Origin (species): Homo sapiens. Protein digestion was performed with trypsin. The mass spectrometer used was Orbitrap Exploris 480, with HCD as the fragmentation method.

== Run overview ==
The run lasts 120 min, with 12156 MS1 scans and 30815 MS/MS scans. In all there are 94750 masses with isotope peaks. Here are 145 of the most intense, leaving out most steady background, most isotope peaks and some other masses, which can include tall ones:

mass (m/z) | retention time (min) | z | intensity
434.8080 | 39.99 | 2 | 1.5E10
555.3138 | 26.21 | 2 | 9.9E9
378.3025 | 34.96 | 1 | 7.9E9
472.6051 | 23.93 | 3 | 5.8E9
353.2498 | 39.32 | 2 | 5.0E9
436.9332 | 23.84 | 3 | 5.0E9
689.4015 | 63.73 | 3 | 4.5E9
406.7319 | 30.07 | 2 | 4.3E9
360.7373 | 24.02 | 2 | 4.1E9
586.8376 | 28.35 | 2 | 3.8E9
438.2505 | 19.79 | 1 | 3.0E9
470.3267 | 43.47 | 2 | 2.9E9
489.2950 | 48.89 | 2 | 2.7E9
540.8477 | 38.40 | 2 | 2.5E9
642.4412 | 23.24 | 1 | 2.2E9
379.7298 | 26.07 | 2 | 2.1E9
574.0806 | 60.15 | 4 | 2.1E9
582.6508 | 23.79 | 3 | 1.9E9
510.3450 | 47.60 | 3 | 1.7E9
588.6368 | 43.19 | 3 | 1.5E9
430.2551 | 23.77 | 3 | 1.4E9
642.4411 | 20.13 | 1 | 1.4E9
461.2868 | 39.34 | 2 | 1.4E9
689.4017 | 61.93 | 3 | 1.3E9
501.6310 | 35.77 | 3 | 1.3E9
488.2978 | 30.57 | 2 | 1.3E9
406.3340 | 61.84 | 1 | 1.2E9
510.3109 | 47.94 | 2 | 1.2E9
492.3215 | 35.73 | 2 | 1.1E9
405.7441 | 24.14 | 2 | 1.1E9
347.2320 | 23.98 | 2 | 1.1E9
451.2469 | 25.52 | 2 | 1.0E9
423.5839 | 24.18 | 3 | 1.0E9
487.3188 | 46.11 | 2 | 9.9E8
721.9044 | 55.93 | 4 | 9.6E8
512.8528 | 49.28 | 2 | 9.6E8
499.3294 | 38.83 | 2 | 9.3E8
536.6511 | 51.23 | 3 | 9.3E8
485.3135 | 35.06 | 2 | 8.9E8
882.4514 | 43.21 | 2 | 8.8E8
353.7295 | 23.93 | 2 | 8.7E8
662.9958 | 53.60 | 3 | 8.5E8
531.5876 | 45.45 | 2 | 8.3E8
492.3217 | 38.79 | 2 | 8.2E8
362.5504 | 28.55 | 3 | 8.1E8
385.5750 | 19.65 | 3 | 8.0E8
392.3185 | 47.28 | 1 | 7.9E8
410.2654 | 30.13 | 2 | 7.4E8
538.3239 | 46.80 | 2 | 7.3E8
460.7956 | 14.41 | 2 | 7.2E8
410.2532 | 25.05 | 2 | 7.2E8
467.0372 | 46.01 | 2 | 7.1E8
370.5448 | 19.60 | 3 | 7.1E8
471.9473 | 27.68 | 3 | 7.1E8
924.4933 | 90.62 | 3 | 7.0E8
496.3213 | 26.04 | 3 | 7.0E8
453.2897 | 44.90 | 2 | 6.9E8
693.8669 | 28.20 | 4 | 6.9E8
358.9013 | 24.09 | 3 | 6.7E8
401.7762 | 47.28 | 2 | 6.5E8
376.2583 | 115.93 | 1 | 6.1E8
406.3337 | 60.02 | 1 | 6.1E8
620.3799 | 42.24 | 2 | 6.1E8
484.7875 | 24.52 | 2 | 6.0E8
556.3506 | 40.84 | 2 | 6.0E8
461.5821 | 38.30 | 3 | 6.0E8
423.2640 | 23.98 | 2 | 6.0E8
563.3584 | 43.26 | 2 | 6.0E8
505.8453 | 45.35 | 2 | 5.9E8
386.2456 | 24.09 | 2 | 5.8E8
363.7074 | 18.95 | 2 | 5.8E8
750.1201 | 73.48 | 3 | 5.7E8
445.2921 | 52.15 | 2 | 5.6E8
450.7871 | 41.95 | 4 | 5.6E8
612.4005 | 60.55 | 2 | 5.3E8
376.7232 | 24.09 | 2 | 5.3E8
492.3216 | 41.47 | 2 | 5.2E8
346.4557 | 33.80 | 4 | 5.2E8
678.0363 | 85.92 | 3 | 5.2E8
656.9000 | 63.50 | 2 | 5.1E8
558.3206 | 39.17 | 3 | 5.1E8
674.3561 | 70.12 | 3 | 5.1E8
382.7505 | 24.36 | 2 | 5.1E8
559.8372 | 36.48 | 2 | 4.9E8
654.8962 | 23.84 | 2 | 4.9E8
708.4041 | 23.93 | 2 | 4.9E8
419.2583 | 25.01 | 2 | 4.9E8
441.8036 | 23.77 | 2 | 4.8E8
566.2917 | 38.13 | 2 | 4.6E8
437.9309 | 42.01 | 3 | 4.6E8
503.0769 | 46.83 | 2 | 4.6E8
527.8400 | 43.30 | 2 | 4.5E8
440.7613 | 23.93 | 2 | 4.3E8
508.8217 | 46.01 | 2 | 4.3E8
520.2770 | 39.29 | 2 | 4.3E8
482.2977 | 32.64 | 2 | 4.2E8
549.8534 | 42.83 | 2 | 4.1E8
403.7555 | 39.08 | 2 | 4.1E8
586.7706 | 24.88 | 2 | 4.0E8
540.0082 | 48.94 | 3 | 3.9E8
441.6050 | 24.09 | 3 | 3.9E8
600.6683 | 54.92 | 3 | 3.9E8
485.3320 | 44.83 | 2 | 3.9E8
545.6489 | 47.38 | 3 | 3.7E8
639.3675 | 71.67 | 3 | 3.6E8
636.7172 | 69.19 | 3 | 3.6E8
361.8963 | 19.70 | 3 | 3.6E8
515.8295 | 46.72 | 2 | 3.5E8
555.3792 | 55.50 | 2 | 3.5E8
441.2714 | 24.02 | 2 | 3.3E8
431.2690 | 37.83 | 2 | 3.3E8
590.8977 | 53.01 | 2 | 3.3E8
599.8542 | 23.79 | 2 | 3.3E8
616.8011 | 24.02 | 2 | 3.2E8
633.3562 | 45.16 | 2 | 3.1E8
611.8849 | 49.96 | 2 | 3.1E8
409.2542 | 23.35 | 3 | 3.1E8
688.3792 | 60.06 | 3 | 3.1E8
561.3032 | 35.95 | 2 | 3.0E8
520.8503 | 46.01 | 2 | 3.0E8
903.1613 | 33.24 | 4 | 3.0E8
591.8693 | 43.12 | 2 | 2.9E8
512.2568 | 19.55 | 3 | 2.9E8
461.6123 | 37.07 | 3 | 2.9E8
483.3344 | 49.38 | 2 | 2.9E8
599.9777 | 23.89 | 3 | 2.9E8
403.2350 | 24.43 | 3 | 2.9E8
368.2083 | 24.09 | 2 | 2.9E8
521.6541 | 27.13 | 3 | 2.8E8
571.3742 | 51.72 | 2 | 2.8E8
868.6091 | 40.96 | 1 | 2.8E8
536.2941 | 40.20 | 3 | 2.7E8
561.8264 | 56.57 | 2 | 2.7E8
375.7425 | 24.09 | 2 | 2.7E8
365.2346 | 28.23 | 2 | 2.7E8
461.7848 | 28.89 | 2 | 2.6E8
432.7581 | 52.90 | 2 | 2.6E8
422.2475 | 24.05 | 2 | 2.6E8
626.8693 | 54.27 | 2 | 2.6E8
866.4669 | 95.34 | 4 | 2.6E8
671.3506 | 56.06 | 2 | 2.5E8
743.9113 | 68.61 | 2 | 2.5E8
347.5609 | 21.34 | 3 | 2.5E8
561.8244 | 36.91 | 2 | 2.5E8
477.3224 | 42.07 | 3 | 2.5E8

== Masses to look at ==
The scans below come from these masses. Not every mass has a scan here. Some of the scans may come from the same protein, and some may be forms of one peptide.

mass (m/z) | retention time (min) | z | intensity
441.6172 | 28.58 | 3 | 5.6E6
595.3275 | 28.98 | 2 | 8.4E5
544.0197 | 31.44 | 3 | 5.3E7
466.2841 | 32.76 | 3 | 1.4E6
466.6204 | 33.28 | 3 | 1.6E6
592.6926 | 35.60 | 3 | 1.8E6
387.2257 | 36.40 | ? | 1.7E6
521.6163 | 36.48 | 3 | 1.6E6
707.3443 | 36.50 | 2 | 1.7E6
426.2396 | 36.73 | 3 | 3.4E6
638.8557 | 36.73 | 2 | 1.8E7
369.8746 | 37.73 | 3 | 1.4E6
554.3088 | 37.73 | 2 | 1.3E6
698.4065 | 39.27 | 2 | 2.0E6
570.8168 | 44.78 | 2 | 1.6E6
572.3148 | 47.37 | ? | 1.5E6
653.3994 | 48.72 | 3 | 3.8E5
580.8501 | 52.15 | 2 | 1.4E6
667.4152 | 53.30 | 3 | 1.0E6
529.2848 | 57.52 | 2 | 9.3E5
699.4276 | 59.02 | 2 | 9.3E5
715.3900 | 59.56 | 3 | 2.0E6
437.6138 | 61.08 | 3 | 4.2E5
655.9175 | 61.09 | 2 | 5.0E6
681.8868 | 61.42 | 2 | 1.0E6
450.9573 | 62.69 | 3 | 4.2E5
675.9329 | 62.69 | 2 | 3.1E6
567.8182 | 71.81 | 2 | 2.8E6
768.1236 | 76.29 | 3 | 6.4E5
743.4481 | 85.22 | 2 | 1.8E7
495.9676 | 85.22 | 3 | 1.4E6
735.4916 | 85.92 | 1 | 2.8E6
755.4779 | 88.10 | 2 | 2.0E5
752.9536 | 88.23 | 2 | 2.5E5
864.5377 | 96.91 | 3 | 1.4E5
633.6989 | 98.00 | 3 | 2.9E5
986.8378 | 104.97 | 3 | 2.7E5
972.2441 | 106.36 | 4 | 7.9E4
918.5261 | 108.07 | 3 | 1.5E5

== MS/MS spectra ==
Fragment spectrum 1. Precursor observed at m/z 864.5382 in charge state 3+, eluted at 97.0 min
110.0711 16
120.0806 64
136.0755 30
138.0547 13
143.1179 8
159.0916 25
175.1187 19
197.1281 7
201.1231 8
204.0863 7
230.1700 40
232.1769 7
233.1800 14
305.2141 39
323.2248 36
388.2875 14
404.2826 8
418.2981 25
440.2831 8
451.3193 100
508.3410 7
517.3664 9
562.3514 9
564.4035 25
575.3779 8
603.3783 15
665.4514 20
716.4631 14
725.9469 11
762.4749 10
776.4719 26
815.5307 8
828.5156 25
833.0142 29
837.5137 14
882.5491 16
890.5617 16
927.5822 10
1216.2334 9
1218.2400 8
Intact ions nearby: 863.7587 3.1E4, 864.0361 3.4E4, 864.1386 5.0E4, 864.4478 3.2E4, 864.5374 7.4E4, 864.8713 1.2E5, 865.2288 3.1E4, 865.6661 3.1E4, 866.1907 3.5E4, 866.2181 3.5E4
Assignments: 120.0806: imm(F) | 136.0755: imm(Y) | 305.2141: intact tag | 418.2981: b(1) | 451.3193: y(1) | 517.3664: b(2) | 562.3514: y(7)-H2O 2+ | 564.4035: y(2) | 575.3779: b(5) 2+ | 665.4514: y(3) | 725.9469: b(8) 2+ | 776.4719: b(9) 2+ | 828.5156: y(4) | 833.0142: b(10) 2+ | 882.5491: b(11) 2+ | 927.5822: y(5)
Top candidate: (tmtpro)-LVK(tmtpro)E(me)GPFGTLVYTIK(tmtpro), probability 85%
From: Metalloproteinase inhibitor 3 (TIMP3, P35625)

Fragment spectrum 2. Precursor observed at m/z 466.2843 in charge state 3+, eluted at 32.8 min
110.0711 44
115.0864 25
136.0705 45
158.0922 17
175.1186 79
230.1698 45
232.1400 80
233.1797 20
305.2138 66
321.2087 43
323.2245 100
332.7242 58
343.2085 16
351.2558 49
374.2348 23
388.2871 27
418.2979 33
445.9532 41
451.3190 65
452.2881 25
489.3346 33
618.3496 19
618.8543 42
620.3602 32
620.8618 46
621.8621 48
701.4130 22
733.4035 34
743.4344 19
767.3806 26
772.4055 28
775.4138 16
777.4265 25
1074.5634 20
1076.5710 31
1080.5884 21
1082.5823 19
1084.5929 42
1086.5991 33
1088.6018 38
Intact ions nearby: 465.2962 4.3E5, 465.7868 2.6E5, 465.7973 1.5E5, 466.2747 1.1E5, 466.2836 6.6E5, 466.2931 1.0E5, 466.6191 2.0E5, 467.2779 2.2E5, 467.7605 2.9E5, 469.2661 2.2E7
Assignments: 158.0922: y(1)-NH3 | 175.1186: y(1) | 305.2138: intact tag | 332.7242: y(3) 2+ | 418.2979: b(1) | 489.3346: b(2) | 733.4035: b(4)
Top candidate: (tmtpro)-LAEDGK(tmtpro)R, probability 95%
From: Matrilin-2 (MATN2, O00339)

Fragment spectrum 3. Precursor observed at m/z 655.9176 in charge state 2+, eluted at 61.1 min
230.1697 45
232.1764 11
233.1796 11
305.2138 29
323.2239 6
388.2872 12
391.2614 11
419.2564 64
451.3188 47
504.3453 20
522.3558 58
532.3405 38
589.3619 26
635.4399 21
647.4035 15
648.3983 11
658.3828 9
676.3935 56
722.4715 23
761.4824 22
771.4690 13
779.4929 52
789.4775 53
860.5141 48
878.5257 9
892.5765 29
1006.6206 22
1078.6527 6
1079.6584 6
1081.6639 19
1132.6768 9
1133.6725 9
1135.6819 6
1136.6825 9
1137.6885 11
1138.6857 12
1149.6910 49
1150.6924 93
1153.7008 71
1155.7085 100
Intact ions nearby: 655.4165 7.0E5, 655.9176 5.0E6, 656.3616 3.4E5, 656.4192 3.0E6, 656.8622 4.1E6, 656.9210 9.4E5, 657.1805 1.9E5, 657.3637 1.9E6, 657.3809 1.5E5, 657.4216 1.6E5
Assignments: 305.2138: intact tag | 391.2614: a(1) | 419.2564: b(1) | 451.3188: y(1) | 504.3453: a(2) | 522.3558: y(2) | 532.3405: b(2) | 589.3619: b(3) | 635.4399: y(3) | 647.4035: precursor-NH3 2+ | 648.3983: a(4) | 658.3828: b(4)-H2O | 676.3935: b(4) | 722.4715: y(4) | 761.4824: y(5)-H2O | 771.4690: b(5)-H2O | 779.4929: y(5) | 789.4775: b(5) | 860.5141: b(6) | 892.5765: y(6)
Top candidate: (tmtpro)-NLGSIAK(tmtpro), probability 99%
From: Ras GTPase-activating-like protein IQGAP1 (IQGAP1, P46940)

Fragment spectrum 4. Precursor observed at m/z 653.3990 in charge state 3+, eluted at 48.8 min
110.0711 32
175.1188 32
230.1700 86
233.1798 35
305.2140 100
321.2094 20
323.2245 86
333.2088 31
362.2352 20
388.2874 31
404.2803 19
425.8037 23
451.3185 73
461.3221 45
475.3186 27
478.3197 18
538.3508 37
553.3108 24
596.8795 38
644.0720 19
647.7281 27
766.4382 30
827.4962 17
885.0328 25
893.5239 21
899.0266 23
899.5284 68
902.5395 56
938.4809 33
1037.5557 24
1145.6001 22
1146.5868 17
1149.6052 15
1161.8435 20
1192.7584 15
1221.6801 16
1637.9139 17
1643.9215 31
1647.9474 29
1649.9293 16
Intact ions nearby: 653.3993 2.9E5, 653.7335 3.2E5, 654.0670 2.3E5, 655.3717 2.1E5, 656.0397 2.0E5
Assignments: 305.2140: intact tag | 425.8037: b(2) 2+ | 451.3185: y(1) | 461.3221: b(3) 2+ | 538.3508: y(2) | 596.8795: b(6) 2+ | 647.7281: precursor-NH3 3+ | 766.4382: y(4) | 938.4809: y(6) | 1037.5557: y(7) | 1192.7584: b(6) | 1221.6801: y(9)
Top candidate: (tmtpro)-K(tmtpro)LAVGDNNSK(tmtpro), probability 99%
From: Ras GTPase-activating-like protein IQGAP1 (IQGAP1, P46940)

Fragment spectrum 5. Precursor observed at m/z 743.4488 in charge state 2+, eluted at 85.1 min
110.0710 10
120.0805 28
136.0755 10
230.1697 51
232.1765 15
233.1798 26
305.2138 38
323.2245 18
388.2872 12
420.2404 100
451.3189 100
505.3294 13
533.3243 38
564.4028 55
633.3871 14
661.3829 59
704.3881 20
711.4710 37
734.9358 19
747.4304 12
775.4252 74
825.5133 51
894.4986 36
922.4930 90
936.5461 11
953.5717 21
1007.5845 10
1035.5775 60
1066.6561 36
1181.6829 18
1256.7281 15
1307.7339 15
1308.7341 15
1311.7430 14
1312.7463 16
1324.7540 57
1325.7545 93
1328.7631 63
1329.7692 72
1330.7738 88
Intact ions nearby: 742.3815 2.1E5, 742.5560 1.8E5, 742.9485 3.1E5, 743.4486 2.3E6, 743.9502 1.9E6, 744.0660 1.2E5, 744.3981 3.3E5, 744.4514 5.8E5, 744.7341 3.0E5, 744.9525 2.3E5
Assignments: 120.0805: imm(F) | 305.2138: intact tag | 420.2404: b(1) | 451.3189: y(1) | 505.3294: a(2) | 533.3243: b(2) | 564.4028: y(2) | 633.3871: a(3) | 661.3829: b(3) | 711.4710: y(3) | 734.9358: precursor-NH3 2+ | 747.4304: a(4) | 775.4252: b(4) | 825.5133: y(4) | 894.4986: a(5) | 922.4930: b(5) | 936.5461: y(5)-NH3 | 953.5717: y(5) | 1007.5845: a(6) | 1035.5775: b(6) | 1066.6561: y(6)
Top candidate: (tmtpro)-DLQNFLK(tmtpro), probability 99%
From: Protein S100-A9 (S100A9, P06702)

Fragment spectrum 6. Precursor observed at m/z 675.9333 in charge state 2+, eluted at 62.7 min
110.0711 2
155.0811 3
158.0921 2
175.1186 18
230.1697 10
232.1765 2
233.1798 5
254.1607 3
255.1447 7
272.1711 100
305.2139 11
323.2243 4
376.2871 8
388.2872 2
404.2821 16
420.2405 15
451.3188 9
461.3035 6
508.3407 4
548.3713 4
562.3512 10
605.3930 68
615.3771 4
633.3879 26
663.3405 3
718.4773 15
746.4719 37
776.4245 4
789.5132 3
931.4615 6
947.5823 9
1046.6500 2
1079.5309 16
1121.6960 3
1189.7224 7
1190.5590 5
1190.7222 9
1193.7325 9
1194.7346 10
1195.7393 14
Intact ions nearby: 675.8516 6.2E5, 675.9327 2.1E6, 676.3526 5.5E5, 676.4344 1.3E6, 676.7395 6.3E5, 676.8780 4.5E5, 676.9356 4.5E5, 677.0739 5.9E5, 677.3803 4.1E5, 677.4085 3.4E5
Assignments: 155.0811: PG internal | 305.2139: intact tag | 376.2871: a(1) | 404.2821: b(1) | 451.3188: y(1) | 461.3035: b(2) | 508.3407: y(2) | 562.3512: b(3) | 605.3930: y(3) | 615.3771: b(4)-H2O | 633.3879: b(4) | 718.4773: y(4) | 746.4719: b(5) | 789.5132: y(5) | 947.5823: y(7)
Top candidate: (tmtpro)-VGTALPGK(tmtpro), probability 99%
From: 1,4-alpha-glucan-branching enzyme (GBE1, Q04446)

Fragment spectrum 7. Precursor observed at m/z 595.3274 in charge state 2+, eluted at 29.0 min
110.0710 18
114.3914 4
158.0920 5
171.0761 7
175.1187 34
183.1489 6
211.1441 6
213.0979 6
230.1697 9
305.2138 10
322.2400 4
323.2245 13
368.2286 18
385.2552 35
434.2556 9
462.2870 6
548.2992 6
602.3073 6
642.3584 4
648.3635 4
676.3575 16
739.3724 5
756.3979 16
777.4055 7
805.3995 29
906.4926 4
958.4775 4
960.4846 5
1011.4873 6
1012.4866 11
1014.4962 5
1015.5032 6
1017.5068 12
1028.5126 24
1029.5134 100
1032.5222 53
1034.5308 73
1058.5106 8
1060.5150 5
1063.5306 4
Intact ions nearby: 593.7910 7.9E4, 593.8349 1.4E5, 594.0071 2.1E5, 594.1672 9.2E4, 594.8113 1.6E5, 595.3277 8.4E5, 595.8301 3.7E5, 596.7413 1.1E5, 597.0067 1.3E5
Assignments: 158.0920: y(1)-NH3 | 175.1187: y(1) | 305.2138: intact tag | 368.2286: y(3)-NH3 | 385.2552: y(3) | 434.2556: b(1) | 548.2992: b(2) | 642.3584: y(5) | 648.3635: a(3) | 676.3575: b(3) | 739.3724: y(6)-NH3 | 756.3979: y(6) | 777.4055: a(4) | 805.3995: b(4)
Top candidate: (tmtpro)-ENQEPLR, probability 99%
From: Nestin (NES, P48681)

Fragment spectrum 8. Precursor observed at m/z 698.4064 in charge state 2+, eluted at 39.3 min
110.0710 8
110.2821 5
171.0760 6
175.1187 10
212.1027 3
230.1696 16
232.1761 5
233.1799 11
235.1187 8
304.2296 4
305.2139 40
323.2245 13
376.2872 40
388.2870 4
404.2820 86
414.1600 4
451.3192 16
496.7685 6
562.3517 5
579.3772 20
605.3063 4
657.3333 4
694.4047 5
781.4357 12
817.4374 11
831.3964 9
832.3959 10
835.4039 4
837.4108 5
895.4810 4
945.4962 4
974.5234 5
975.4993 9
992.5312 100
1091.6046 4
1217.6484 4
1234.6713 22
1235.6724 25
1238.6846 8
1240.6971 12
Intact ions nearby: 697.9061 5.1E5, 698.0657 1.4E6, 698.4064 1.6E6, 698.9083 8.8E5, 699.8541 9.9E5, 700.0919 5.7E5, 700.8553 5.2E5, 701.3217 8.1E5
Assignments: 212.1027: PN internal | 305.2139: intact tag | 376.2872: a(1) | 404.2820: b(1) | 414.1600: PNSD internal | 451.3192: y(1) | 496.7685: y(6) 2+ | 562.3517: y(2)-NH3 | 579.3772: y(2) | 694.4047: y(3) | 781.4357: y(4) | 817.4374: b(5) | 895.4810: y(5) | 945.4962: b(6) | 974.5234: y(6)-H2O | 975.4993: y(6)-NH3 | 992.5312: y(6)
Top candidate: (tmtpro)-VPNSDQK(tmtpro), probability 99%
From: Cartilage oligomeric matrix protein (COMP, P49747)

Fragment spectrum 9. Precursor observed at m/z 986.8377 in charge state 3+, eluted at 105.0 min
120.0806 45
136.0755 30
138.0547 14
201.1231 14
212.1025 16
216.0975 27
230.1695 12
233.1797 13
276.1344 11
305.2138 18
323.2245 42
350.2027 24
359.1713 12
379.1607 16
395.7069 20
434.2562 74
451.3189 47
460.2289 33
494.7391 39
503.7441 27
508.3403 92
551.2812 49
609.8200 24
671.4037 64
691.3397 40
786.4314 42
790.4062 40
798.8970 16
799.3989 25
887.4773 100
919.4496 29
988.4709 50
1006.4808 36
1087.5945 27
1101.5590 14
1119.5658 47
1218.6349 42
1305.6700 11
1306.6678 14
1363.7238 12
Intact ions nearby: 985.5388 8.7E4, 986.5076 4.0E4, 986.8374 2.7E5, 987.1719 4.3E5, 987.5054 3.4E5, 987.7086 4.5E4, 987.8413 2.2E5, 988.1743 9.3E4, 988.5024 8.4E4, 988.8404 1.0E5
Assignments: 120.0806: imm(F) | 136.0755: imm(Y) | 201.1231: SL internal | 216.0975: SQ internal | 276.1344: FQ internal | 305.2138: intact tag | 379.1607: SQY internal | 434.2562: b(1) | 451.3189: y(1) | 508.3403: y(2) | 671.4037: y(3) | 691.3397: b(3) | 786.4314: y(4) | 790.4062: b(4) | 887.4773: y(5) | 919.4496: b(5) | 988.4709: b(6)-H2O | 1006.4808: b(6) | 1087.5945: y(7) | 1101.5590: b(7)-H2O | 1119.5658: b(7) | 1218.6349: b(8) | 1305.6700: b(9) | 1306.6678: b(9) isotope
Top candidate: (tmtpro)-EPC(cam)VESLVSQYFQTVTDYGK(tmtpro), probability 99%
From: Apolipoprotein A-II (APOA2, P02652)

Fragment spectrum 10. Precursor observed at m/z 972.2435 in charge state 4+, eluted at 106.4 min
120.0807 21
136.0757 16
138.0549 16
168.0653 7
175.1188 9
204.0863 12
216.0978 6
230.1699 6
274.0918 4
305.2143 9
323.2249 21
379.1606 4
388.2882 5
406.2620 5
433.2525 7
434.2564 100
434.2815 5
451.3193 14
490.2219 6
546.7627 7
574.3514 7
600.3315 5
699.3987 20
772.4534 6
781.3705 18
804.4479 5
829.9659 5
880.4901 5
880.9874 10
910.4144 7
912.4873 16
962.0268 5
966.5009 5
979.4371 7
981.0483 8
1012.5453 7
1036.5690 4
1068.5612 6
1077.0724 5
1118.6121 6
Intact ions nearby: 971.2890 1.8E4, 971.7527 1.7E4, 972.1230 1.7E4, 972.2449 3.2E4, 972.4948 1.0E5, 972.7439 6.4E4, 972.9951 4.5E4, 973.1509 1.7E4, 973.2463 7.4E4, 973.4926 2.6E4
Assignments: 120.0807: imm(F) | 136.0757: imm(Y) | 216.0978: SQ internal | 305.2143: intact tag | 379.1606: SQY internal | 406.2620: a(1) | 434.2564: b(1) | 451.3193: y(1) | 772.4534: y(8)-CH4SO 2+ | 781.3705: b(4) | 804.4479: y(8) 2+ | 880.4901: y(10)-CH4SO 2+ | 880.9874: y(10)-CH4SO 2+ isotope | 910.4144: b(5) | 912.4873: y(10) 2+ | 962.0268: y(11) 2+ | 979.4371: b(6)-H2O | 1012.5453: y(12) 2+
Top candidate: (tmtpro)-EPC(triox)VESLVSQYFQTVTDYGK(tmtpro)DLM(ox)EK(tmtpro), probability 40%
From: Apolipoprotein A-II (APOA2, P02652), if the peptide is right

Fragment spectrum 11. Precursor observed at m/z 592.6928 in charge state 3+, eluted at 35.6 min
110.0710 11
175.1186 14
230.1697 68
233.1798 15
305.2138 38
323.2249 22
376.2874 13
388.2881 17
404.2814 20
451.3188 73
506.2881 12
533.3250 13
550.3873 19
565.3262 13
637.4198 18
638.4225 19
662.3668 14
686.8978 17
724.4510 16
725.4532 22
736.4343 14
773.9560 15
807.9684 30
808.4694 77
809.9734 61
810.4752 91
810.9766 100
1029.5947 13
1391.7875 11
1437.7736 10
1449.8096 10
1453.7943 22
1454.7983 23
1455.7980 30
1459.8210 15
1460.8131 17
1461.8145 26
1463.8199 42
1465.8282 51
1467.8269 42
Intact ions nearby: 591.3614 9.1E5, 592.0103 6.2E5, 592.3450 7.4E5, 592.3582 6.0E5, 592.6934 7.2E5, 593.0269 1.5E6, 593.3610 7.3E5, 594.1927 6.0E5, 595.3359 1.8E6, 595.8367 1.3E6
Assignments: 305.2138: intact tag | 376.2874: a(1) | 404.2814: b(1) | 451.3188: y(1) | 533.3250: b(2) | 662.3668: b(3) | 686.8978: y(7) 2+
Top candidate: (tmtpro)-VEESGSK(tmtpro)K(tmtpro), probability 90%
From: Pre-B-cell leukemia transcription factor-interacting protein 1 (PBXIP1, Q96AQ6)

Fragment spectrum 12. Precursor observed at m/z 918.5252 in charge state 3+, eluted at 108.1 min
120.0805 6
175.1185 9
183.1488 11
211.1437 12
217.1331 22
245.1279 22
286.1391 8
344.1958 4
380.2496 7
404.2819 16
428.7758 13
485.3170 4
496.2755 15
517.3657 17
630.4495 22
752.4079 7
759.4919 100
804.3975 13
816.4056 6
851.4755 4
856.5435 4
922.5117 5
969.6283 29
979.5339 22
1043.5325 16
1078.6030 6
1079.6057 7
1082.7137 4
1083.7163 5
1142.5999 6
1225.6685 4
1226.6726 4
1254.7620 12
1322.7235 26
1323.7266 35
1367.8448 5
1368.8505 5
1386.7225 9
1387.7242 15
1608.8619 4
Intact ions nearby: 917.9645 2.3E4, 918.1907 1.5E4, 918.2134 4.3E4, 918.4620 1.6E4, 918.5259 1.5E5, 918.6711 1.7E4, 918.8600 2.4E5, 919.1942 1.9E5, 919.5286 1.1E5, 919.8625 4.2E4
Assignments: 120.0805: imm(F) | 175.1185: y(1) | 183.1488: PL-CO internal | 211.1437: PL internal | 217.1331: PF-CO internal | 245.1279: PF internal | 286.1391: IGD internal | 344.1958: PFV internal | 404.2819: b(1) | 496.2755: PLIGD internal | 517.3657: b(2) | 630.4495: b(3) | 752.4079: y(6)-CH4SO | 759.4919: b(4) | 816.4056: y(6) | 851.4755: y(7)-CH4SO | 856.5435: b(5) | 922.5117: y(8)-CH4SO | 969.6283: b(6) | 979.5339: y(9)-CH4SO | 1043.5325: y(9) | 1078.6030: y(10)-CH4SO | 1079.6057: y(10)-CH4SO isotope | 1082.7137: b(7) | 1083.7163: b(7) isotope | 1142.5999: y(10) | 1225.6685: y(11)-CH4SO | 1226.6726: y(11)-CH4SO isotope | 1254.7620: b(9) | 1322.7235: y(12)-CH4SO | 1323.7266: y(12)-CH4SO isotope | 1367.8448: b(10) | 1368.8505: b(10) isotope | 1386.7225: y(12) | 1387.7242: y(12) isotope
Top candidate: (tmtpro)-VILEPLIGDLPFVGAVSM(ox)FFIR, probability 99%
From: Extended synaptotagmin-1 (ESYT1, Q9BSJ8)

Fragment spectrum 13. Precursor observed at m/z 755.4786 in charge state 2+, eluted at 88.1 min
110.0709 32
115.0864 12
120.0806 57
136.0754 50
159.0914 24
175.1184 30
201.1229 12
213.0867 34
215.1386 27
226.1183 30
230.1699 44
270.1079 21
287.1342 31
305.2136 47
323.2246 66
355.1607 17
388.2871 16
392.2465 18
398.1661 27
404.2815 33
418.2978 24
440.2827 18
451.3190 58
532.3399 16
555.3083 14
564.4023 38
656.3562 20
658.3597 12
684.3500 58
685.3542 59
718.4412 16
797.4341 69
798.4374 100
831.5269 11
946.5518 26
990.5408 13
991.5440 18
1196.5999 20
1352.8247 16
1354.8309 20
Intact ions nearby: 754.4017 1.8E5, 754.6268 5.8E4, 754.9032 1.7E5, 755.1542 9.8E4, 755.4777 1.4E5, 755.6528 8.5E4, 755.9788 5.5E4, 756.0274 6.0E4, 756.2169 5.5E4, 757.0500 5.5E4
Assignments: 305.2136: intact tag | 404.2815: b(1) | 451.3190: y(1) | 564.4023: y(2) | 718.4412: b(4) | 831.5269: b(5) | 946.5518: b(6)
Top candidate: (tmtpro)-VSINIDLK(tmtpro), probability 90%
From: Intermembrane lipid transfer protein VPS13C (VPS13C, Q709C8)

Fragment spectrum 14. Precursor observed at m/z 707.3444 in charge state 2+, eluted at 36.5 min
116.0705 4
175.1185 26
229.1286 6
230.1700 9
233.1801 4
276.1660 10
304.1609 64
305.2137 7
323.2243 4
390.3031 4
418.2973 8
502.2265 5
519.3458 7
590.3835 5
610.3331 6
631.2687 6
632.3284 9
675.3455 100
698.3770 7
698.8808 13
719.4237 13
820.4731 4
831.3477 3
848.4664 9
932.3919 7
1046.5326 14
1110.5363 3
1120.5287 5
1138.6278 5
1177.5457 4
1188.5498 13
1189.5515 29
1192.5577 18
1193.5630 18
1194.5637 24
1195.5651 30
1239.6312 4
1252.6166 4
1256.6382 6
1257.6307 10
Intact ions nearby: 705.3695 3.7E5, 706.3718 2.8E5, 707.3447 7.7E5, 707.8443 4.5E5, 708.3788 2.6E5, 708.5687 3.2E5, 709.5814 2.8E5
Assignments: 175.1185: y(1) | 304.1609: y(2) | 305.2137: intact tag | 390.3031: a(1) | 418.2973: b(1) | 502.2265: y(4)-CH4SO | 519.3458: b(2) | 590.3835: b(3) | 631.2687: y(5)-CH4SO | 675.3455: precursor-CH4SO 2+ | 719.4237: b(4) | 820.4731: a(5) | 831.3477: y(7)-CH4SO | 848.4664: b(5) | 932.3919: y(8)-CH4SO | 1046.5326: b(7)-CH4SO | 1110.5363: b(7)
Top candidate: (tmtpro)-LTAEEM(ox)DER, probability 99%
From: Ras GTPase-activating-like protein IQGAP1 (IQGAP1, P46940)

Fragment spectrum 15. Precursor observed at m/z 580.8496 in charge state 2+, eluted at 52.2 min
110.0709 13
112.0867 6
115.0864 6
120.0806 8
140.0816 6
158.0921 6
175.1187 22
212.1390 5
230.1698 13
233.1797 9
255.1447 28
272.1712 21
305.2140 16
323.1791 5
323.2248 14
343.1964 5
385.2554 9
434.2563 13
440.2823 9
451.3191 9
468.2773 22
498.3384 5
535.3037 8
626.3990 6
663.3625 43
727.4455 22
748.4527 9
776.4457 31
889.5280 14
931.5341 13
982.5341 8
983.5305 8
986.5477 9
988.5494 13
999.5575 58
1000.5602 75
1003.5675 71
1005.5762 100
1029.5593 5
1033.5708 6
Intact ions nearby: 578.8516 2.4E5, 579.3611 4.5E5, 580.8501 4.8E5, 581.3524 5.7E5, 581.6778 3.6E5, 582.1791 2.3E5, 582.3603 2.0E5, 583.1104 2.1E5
Assignments: 112.0867: imm(R-NH3) | 158.0921: y(1)-NH3 | 175.1187: y(1) | 255.1447: y(2)-NH3 | 272.1712: y(2) | 305.2140: intact tag | 343.1964: TQI internal | 385.2554: y(3) | 434.2563: b(1) | 498.3384: y(4) | 535.3037: b(2) | 626.3990: y(5) | 663.3625: b(3) | 727.4455: y(6) | 748.4527: a(4) | 776.4457: b(4) | 889.5280: b(5)
Top candidate: (tmtpro)-ETQILPR, probability 99%
From: Intermembrane lipid transfer protein VPS13C (VPS13C, Q709C8)

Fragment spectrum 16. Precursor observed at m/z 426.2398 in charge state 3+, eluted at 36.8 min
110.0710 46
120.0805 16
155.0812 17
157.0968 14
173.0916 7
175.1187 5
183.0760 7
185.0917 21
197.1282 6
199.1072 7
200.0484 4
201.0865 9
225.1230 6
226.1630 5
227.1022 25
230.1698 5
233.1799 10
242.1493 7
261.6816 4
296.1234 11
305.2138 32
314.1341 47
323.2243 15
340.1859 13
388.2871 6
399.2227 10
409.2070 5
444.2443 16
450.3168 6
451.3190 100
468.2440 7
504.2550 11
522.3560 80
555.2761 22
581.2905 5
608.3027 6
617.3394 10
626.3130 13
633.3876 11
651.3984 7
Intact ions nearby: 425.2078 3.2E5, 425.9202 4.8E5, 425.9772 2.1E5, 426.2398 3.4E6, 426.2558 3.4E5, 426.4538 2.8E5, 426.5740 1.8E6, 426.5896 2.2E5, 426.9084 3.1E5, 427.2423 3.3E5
Assignments: 157.0968: a(2) | 173.0916: AE-CO internal | 183.0760: AE-H2O internal | 185.0917: b(2) | 199.1072: PE-CO internal | 201.0865: AE internal | 226.1630: y(1) 2+ | 227.1022: PE internal | 242.1493: LQ internal | 261.6816: y(2) 2+ | 296.1234: b(3)-H2O | 305.2138: intact tag | 314.1341: b(3) | 340.1859: PEL internal | 409.2070: b(4)-H2O | 451.3190: y(1) | 468.2440: PELQ internal | 522.3560: y(2) | 555.2761: b(5) | 608.3027: b(6)-H2O | 626.3130: b(6) | 633.3876: y(3)-H2O | 651.3984: y(3)
Top candidate: SPELQAEAK(tmtpro), probability 99%
From: Apolipoprotein A-II (APOA2, P02652)

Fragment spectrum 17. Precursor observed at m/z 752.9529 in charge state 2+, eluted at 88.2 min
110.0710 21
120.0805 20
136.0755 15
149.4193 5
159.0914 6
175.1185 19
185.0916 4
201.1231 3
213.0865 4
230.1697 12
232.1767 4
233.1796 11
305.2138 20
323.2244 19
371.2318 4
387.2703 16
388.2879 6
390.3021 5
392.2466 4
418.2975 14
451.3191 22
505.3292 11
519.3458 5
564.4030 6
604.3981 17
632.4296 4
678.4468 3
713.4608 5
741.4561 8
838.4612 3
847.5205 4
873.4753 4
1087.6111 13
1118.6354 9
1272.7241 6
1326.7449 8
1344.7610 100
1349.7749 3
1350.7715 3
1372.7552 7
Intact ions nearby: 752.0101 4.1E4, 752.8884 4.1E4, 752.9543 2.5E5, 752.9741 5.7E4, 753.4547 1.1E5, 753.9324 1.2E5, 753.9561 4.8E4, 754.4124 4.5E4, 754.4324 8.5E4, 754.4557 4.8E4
Assignments: 175.1185: y(1) | 305.2138: intact tag | 387.2703: y(3) | 390.3021: a(1) | 418.2975: b(1) | 519.3458: b(2) | 632.4296: b(3) | 847.5205: b(5) | 873.4753: y(8) | 1087.6111: y(10) | 1118.6354: b(8)
Top candidate: (tmtpro)-ITLSQVGDVLR, probability 99%
From: Myosin light chain 1/3, skeletal muscle isoform (MYL1, P05976)

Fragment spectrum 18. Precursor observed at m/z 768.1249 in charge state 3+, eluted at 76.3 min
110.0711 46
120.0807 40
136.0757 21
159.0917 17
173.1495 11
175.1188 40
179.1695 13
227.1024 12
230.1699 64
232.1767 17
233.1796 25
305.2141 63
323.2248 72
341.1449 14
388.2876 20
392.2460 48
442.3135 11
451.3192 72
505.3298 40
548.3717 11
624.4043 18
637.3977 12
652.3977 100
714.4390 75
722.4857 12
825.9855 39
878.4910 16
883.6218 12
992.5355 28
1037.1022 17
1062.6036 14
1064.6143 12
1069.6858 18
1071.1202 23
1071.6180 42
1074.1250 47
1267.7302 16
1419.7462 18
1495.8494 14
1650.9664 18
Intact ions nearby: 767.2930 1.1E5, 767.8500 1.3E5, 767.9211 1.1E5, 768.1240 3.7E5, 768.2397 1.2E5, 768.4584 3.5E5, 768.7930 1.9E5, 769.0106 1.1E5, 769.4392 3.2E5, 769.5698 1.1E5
Assignments: 120.0807: imm(F) | 305.2141: intact tag | 341.1449: PEN internal | 392.2460: b(1) | 442.3135: y(2) 2+ | 451.3192: y(1) | 505.3298: b(2) | 624.4043: a(3) | 652.3977: b(3) | 825.9855: y(9) 2+ | 878.4910: b(5) | 883.6218: y(2) | 992.5355: b(6) | 1069.6858: y(4) | 1419.7462: b(10) | 1650.9664: y(9)
Top candidate: (tmtpro)-SLFPENLQADK(tmtpro)K(tmtpro), probability 99%
From: Unconventional myosin-Ie (MYO1E, Q12965)

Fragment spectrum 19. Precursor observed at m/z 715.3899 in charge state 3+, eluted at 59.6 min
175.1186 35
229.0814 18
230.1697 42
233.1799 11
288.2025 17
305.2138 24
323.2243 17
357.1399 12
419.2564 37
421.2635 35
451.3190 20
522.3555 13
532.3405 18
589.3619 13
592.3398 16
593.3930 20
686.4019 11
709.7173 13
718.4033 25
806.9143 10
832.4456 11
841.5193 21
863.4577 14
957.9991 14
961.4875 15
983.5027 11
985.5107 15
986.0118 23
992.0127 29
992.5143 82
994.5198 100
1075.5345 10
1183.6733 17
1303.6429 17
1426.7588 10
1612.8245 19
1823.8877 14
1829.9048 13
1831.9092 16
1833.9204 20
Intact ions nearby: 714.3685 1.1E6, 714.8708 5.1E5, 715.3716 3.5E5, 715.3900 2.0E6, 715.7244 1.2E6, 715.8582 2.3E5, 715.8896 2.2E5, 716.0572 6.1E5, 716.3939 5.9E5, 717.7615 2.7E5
Assignments: 175.1186: y(1) | 305.2138: intact tag | 419.2564: b(1) | 421.2635: y(4) 2+ | 532.3405: b(2) | 589.3619: b(3) | 592.3398: y(8) 2+ | 709.7173: precursor-NH3 3+ | 718.4033: b(4) | 806.9143: y(12) 2+ | 832.4456: b(5) | 841.5193: y(4) | 863.4577: y(13) 2+ | 961.4875: b(6) | 1075.5345: b(8) | 1183.6733: y(8) | 1303.6429: b(10) | 1426.7588: y(10) | 1612.8245: y(12)
Top candidate: (tmtpro)-NIGENEGGIDK(tmtpro)FSR, probability 99%
From: 1,4-alpha-glucan-branching enzyme (GBE1, Q04446)

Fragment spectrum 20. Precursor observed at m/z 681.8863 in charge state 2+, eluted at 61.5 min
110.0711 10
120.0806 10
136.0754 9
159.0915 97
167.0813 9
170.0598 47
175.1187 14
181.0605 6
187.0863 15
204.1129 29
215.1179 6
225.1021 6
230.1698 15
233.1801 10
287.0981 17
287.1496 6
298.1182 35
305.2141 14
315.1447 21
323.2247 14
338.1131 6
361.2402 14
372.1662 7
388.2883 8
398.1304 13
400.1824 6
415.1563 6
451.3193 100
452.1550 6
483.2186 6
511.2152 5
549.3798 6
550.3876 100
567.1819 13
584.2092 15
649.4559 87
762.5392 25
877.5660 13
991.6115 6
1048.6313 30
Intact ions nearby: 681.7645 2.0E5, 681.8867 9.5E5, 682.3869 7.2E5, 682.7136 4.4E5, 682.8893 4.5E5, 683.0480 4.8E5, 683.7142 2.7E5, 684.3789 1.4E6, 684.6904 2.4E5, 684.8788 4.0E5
Assignments: 159.0915: imm(W) | 287.0981: GND internal | 287.1496: a(2) | 298.1182: b(2)-NH3 | 305.2141: intact tag | 315.1447: b(2) | 372.1662: b(3) | 400.1824: GNDI internal | 415.1563: QGND internal | 451.3193: y(1) | 550.3876: y(2) | 584.2092: b(5)-NH3 | 649.4559: y(3) | 762.5392: y(4) | 877.5660: y(5) | 991.6115: y(6) | 1048.6313: y(7)
Top candidate: WQGNDIVVK(tmtpro), probability 99%
From: Scaffold protein ILK (ILK, Q13418)

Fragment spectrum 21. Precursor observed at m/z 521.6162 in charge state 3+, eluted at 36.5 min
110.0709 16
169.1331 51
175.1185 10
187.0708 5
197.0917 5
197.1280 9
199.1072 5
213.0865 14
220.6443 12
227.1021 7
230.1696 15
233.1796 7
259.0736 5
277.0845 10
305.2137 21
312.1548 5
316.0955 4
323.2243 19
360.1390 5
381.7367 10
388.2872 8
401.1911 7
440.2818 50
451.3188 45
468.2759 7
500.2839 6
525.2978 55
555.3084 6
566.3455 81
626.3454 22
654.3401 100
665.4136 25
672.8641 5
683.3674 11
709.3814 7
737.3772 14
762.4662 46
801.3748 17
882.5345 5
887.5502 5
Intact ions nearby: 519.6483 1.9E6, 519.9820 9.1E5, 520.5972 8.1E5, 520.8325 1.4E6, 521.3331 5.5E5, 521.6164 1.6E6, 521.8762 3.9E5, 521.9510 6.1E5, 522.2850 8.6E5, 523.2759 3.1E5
Assignments: 169.1331: PV-CO internal | 187.0708: GE internal | 197.1280: PV internal | 259.0736: EM(ox)-H2O internal | 277.0845: EM(ox) internal | 305.2137: intact tag | 312.1548: PVD internal | 381.7367: y(4) 2+ | 440.2818: a(1) | 451.3188: y(1) | 468.2759: b(1) | 500.2839: precursor-CH4SO 3+ | 525.2978: b(2) | 566.3455: y(2) | 626.3454: a(3) | 654.3401: b(3) | 665.4136: y(3) | 737.3772: b(4)-CH4SO | 762.4662: y(4) | 801.3748: b(4)
Top candidate: (tmtpro)-YGEM(ox)PVDK(tmtpro), probability 99%
From: Scaffold protein ILK (ILK, Q13418)

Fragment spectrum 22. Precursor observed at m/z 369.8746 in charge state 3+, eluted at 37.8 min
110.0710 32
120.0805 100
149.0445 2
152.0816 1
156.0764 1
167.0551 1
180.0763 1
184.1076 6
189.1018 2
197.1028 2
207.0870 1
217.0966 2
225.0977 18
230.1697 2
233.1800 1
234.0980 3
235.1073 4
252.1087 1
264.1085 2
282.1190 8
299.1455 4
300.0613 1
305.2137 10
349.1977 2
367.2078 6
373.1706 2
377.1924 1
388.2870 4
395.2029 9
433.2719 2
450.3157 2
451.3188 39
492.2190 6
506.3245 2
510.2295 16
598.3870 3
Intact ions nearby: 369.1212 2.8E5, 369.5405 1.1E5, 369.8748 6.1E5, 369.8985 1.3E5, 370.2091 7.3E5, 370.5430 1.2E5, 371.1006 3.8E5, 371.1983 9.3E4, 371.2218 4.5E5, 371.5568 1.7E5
Assignments: 110.0710: imm(H) | 120.0805: imm(F) | 189.1018: b(4)-H2O 2+ | 197.1028: a(2) | 207.0870: b(2)-H2O | 225.0977: b(2) | 264.1085: b(3)-H2O | 282.1190: b(3) | 305.2137: intact tag | 367.2078: a(4) | 373.1706: SGID internal | 377.1924: b(4)-H2O | 395.2029: b(4) | 451.3188: y(1) | 492.2190: b(5)-H2O | 510.2295: b(5) | 598.3870: y(2)
Top candidate: HSGIDFK(tmtpro), probability 98%
From: Scaffold protein ILK (ILK, Q13418)

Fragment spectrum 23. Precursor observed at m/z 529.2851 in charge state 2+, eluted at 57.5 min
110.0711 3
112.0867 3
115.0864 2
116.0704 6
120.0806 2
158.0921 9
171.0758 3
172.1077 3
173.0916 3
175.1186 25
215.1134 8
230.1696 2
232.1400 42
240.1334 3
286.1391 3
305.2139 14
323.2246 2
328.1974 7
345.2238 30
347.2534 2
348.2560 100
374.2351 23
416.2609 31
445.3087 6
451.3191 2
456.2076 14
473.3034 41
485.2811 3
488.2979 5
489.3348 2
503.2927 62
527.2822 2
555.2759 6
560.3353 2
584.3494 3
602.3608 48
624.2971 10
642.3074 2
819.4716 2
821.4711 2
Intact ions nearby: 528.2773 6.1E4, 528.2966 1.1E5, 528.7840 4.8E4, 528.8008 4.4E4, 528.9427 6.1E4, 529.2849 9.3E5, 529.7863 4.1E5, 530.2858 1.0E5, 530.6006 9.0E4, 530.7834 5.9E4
Assignments: 112.0867: imm(R-NH3) | 158.0921: y(1)-NH3 | 175.1186: y(1) | 215.1134: y(2)-NH3 | 232.1400: y(2) | 305.2139: intact tag | 328.1974: y(3)-NH3 | 345.2238: y(3) | 416.2609: y(4) | 456.2076: b(1) | 485.2811: y(5)-H2O | 503.2927: y(5) | 527.2822: a(2) | 555.2759: b(2) | 584.3494: y(6)-H2O | 602.3608: y(6) | 624.2971: b(3)-H2O | 642.3074: b(3)
Top candidate: (tmtpro)-C(triox)VSALGR, probability 90%
From: Transforming growth factor beta-1-induced transcript 1 protein (TGFB1I1, O43294)

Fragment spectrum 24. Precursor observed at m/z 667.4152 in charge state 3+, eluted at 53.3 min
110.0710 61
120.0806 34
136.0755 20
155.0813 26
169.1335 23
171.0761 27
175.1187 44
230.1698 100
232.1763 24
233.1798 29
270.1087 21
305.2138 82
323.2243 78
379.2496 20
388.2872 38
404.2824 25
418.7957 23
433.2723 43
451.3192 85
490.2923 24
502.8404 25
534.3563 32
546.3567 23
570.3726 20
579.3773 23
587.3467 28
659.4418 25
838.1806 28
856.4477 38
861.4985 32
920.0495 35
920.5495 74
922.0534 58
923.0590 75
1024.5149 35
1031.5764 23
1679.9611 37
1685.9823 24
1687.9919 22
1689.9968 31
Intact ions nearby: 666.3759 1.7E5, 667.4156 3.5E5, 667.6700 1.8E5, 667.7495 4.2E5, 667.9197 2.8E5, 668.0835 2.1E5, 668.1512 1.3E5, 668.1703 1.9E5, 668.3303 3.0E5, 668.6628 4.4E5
Assignments: 305.2138: intact tag | 433.2723: b(1) | 451.3192: y(1) | 546.3567: b(2) | 570.3726: y(4) 2+ | 579.3773: y(2) | 659.4418: b(3) | 861.4985: b(5)
Top candidate: (tmtpro)-QLLSDK(tmtpro)QQK(tmtpro), probability 99%
From: Ras GTPase-activating-like protein IQGAP1 (IQGAP1, P46940)

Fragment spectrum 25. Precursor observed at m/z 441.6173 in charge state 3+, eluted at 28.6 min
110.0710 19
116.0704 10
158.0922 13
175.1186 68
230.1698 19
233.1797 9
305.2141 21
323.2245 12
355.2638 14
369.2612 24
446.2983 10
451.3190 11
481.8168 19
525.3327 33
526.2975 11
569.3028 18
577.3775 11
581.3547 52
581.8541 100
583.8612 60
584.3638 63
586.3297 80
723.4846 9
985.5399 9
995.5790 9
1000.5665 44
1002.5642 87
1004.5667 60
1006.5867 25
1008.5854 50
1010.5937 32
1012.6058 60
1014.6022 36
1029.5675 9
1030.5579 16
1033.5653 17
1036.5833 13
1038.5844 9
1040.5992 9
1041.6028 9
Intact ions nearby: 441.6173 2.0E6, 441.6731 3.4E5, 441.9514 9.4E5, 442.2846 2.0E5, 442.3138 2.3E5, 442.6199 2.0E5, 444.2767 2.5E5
Assignments: 158.0922: y(1)-NH3 | 175.1186: y(1) | 305.2141: intact tag | 369.2612: b(1) 2+ | 446.2983: b(3) 2+ | 481.8168: b(4) 2+ | 525.3327: b(5) 2+ | 569.3028: y(6)-NH3 | 586.3297: y(6)
Top candidate: (tmtpro)-K(tmtpro)PGASVR, probability 99%
From: Immunoglobulin epsilon heavy chain (P0DOX4)

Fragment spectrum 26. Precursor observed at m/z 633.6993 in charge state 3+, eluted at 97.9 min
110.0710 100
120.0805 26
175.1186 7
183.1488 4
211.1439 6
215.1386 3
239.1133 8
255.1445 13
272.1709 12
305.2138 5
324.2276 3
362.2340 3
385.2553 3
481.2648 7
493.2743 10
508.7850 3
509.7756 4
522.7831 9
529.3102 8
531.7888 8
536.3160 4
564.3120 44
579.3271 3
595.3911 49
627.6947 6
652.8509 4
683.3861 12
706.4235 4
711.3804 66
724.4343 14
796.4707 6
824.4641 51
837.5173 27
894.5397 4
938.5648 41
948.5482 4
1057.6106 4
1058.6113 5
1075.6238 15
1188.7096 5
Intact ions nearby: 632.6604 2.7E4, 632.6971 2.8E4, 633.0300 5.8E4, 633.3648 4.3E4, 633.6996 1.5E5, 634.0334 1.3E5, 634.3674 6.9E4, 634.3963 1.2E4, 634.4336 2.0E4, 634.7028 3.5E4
Assignments: 110.0710: imm(H) | 120.0805: imm(F) | 175.1186: y(1) | 183.1488: PL-CO internal | 211.1439: PL internal | 215.1386: TL internal | 239.1133: HT internal | 255.1445: y(2)-NH3 | 272.1709: y(2) | 305.2138: intact tag | 324.2276: PLI internal | 362.2340: b(1) | 385.2553: y(3) | 481.2648: b(6) 2+ | 493.2743: b(2) | 522.7831: b(7)-H2O 2+ | 529.3102: y(9)-H2O 2+ | 531.7888: b(7) 2+ | 536.3160: a(3) | 564.3120: b(3) | 579.3271: b(8)-H2O 2+ | 595.3911: y(5) | 627.6947: precursor-H2O 3+ | 652.8509: b(9) 2+ | 683.3861: a(4) | 706.4235: y(6)-H2O | 711.3804: b(4) | 724.4343: y(6) | 796.4707: a(5) | 824.4641: b(5) | 837.5173: y(7) | 938.5648: y(8) | 1057.6106: y(9)-H2O | 1058.6113: y(9)-H2O isotope | 1075.6238: y(9) | 1188.7096: y(10)
Top candidate: (tmtpro)-GMAFLHTLEPLIPR, probability 99%
From: Scaffold protein ILK (ILK, Q13418)

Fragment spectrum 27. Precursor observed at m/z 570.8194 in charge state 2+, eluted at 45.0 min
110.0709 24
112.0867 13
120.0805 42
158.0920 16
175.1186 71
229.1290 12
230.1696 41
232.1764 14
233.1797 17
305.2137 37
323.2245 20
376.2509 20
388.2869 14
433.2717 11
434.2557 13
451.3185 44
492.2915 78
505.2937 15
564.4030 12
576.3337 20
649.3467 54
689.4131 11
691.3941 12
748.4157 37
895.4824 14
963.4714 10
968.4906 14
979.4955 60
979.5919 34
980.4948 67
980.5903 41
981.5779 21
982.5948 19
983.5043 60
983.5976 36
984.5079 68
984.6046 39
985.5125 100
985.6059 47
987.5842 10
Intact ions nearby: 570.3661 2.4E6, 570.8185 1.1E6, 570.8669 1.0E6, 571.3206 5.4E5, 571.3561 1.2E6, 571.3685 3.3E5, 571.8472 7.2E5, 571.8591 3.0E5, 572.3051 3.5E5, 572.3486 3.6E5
Assignments: 112.0867: imm(R-NH3) | 120.0805: imm(F) | 158.0920: y(1)-NH3 | 175.1186: y(1) | 229.1290: y(2)-NH3 | 305.2137: intact tag | 433.2717: b(1) | 492.2915: y(4) | 649.3467: b(3) | 748.4157: b(4) | 895.4824: b(5)
Top candidate: (tmtpro)-QTDVFAR, probability 99%
From: Intermembrane lipid transfer protein VPS13C (VPS13C, Q709C8)

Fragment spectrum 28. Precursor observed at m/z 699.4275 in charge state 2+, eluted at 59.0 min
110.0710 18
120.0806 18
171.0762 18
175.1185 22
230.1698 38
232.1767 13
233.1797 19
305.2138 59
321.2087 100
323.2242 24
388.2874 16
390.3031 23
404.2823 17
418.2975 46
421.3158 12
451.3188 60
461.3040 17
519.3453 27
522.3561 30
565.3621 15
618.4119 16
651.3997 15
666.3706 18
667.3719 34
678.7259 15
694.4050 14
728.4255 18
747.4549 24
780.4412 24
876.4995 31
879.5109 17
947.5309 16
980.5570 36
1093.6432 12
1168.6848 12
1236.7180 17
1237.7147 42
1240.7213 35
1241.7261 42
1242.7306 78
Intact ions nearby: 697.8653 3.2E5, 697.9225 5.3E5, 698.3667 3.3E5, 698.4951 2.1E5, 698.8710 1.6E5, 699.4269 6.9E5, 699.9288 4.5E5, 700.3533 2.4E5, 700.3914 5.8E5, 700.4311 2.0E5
Assignments: 305.2138: intact tag | 390.3031: a(1) | 418.2975: b(1) | 451.3188: y(1) | 519.3453: b(2) | 522.3561: y(2) | 618.4119: b(3) | 651.3997: y(3) | 747.4549: b(4) | 780.4412: y(4) | 876.4995: b(5) | 879.5109: y(5) | 947.5309: b(6) | 980.5570: y(6)
Top candidate: (tmtpro)-ITVEEAK(tmtpro), probability 99%
From: Small ribosomal subunit protein eS4, Y isoform 1 (RPS4Y1, P22090) (or a close relative)

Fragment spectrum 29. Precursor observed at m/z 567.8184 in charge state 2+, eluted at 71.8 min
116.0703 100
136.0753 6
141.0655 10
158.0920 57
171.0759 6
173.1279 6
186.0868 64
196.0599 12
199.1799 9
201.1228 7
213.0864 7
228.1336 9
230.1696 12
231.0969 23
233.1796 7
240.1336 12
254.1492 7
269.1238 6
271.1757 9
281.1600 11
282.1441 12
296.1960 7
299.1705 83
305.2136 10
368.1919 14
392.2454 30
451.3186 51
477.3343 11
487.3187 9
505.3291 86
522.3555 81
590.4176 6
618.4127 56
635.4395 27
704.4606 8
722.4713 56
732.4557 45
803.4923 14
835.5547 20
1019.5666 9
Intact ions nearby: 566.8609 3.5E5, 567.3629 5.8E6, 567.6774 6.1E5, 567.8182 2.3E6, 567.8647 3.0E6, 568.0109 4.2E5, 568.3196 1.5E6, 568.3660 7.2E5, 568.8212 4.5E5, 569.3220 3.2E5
Assignments: 116.0703: y(1) | 213.0864: y(2)-H2O | 231.0969: y(2) | 299.1705: INA internal | 305.2136: intact tag | 392.2454: b(1) | 477.3343: a(2) | 487.3187: b(2)-H2O | 505.3291: b(2) | 590.4176: a(3) | 618.4127: b(3) | 704.4606: a(4) | 732.4557: b(4) | 803.4923: b(5) | 1019.5666: b(7)
Top candidate: (tmtpro)-SIINATDP, probability 99%
From: Metalloproteinase inhibitor 3 (TIMP3, P35625)

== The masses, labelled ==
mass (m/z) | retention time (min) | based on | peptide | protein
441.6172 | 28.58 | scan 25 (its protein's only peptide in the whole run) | (tmtpro)-K(tmtpro)PGASVR | Immunoglobulin epsilon heavy chain (P0DOX4) (rests on one peptide)
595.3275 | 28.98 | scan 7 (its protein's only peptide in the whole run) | (tmtpro)-ENQEPLR | NES (rests on one peptide)
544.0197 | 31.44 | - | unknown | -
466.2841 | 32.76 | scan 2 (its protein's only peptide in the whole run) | (tmtpro)-LAEDGK(tmtpro)R | MATN2 (rests on one peptide)
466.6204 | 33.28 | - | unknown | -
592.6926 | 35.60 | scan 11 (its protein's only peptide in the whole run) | (tmtpro)-VEESGSK(tmtpro)K(tmtpro) | PBXIP1 (rests on one peptide)
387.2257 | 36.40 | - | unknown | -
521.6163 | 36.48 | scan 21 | (tmtpro)-YGEM(ox)PVDK(tmtpro) | ILK
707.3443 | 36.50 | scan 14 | (tmtpro)-LTAEEM(ox)DER | IQGAP1
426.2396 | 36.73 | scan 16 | SPELQAEAK(tmtpro) | APOA2
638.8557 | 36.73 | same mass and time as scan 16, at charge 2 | SPELQAEAK(tmtpro) | APOA2
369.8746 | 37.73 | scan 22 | HSGIDFK(tmtpro) | ILK
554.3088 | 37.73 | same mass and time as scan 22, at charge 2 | HSGIDFK(tmtpro) | ILK
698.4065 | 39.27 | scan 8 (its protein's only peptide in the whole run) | (tmtpro)-VPNSDQK(tmtpro) | COMP (rests on one peptide)
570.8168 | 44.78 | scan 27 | (tmtpro)-QTDVFAR | VPS13C
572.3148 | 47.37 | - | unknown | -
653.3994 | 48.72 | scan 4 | (tmtpro)-K(tmtpro)LAVGDNNSK(tmtpro) | IQGAP1
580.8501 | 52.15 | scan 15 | (tmtpro)-ETQILPR | VPS13C
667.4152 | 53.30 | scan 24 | (tmtpro)-QLLSDK(tmtpro)QQK(tmtpro) | IQGAP1
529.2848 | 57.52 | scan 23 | (tmtpro)-C(triox)VSALGR | TGFB1I1
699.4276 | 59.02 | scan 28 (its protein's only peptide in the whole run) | (tmtpro)-ITVEEAK(tmtpro) | RPS4Y1 (or a close relative) (rests on one peptide)
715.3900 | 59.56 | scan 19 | (tmtpro)-NIGENEGGIDK(tmtpro)FSR | GBE1
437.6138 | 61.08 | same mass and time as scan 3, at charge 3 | (tmtpro)-NLGSIAK(tmtpro) | IQGAP1
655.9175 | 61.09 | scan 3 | (tmtpro)-NLGSIAK(tmtpro) | IQGAP1
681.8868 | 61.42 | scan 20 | WQGNDIVVK(tmtpro) | ILK
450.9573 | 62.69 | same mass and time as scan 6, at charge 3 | (tmtpro)-VGTALPGK(tmtpro) | GBE1
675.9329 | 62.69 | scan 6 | (tmtpro)-VGTALPGK(tmtpro) | GBE1
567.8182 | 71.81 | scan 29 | (tmtpro)-SIINATDP | TIMP3
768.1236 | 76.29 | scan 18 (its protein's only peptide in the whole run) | (tmtpro)-SLFPENLQADK(tmtpro)K(tmtpro) | MYO1E (rests on one peptide)
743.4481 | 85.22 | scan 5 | (tmtpro)-DLQNFLK(tmtpro) | S100A9
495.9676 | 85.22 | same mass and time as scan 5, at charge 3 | (tmtpro)-DLQNFLK(tmtpro) | S100A9
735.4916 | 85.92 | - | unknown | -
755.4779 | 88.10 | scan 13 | (tmtpro)-VSINIDLK(tmtpro) | VPS13C
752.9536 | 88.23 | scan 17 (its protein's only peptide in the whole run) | (tmtpro)-ITLSQVGDVLR | MYL1 (rests on one peptide)
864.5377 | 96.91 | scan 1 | (tmtpro)-LVK(tmtpro)E(me)GPFGTLVYTIK(tmtpro) | TIMP3
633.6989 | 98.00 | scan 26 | (tmtpro)-GMAFLHTLEPLIPR | ILK
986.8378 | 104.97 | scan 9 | (tmtpro)-EPC(cam)VESLVSQYFQTVTDYGK(tmtpro) | APOA2
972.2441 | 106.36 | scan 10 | (tmtpro)-EPC(triox)VESLVSQYFQTVTDYGK(tmtpro)DLM(ox)EK(tmtpro) (only a guess) | APOA2, if the peptide is right
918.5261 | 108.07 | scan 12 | (tmtpro)-VILEPLIGDLPFVGAVSM(ox)FFIR | ESYT1

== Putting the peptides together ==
- Scans 1 and 29: 2 peptides of Metalloproteinase inhibitor 3 (TIMP3, P35625). These scans cover residues 51-65 and 204-211 of its 211 residues.
- Scans 3, 4, 14 and 24: 4 peptides of Ras GTPase-activating-like protein IQGAP1 (IQGAP1, P46940). These scans cover residues 26-34, 349-357, 675-684 and 1224-1230 of its 1657 residues.
- Scans 6 and 19: 2 peptides of 1,4-alpha-glucan-branching enzyme (GBE1, Q04446). These scans cover residues 58-71 and 638-645 of its 702 residues.
- Scans 9 and 16: 2 peptides of Apolipoprotein A-II (APOA2, P02652). These scans cover residues 27-46 and 54-62 of its 100 residues. Scan 10 may belong here too.
- Scans 13, 15 and 27: 3 peptides of Intermembrane lipid transfer protein VPS13C (VPS13C, Q709C8). These scans cover residues 1239-1246, 1637-1643 and 2078-2084 of its 3753 residues.
- Scans 20, 21, 22 and 26: 4 peptides of Scaffold protein ILK (ILK, Q13418). These scans cover residues 132-139, 185-191, 212-220 and 304-317 of its 452 residues.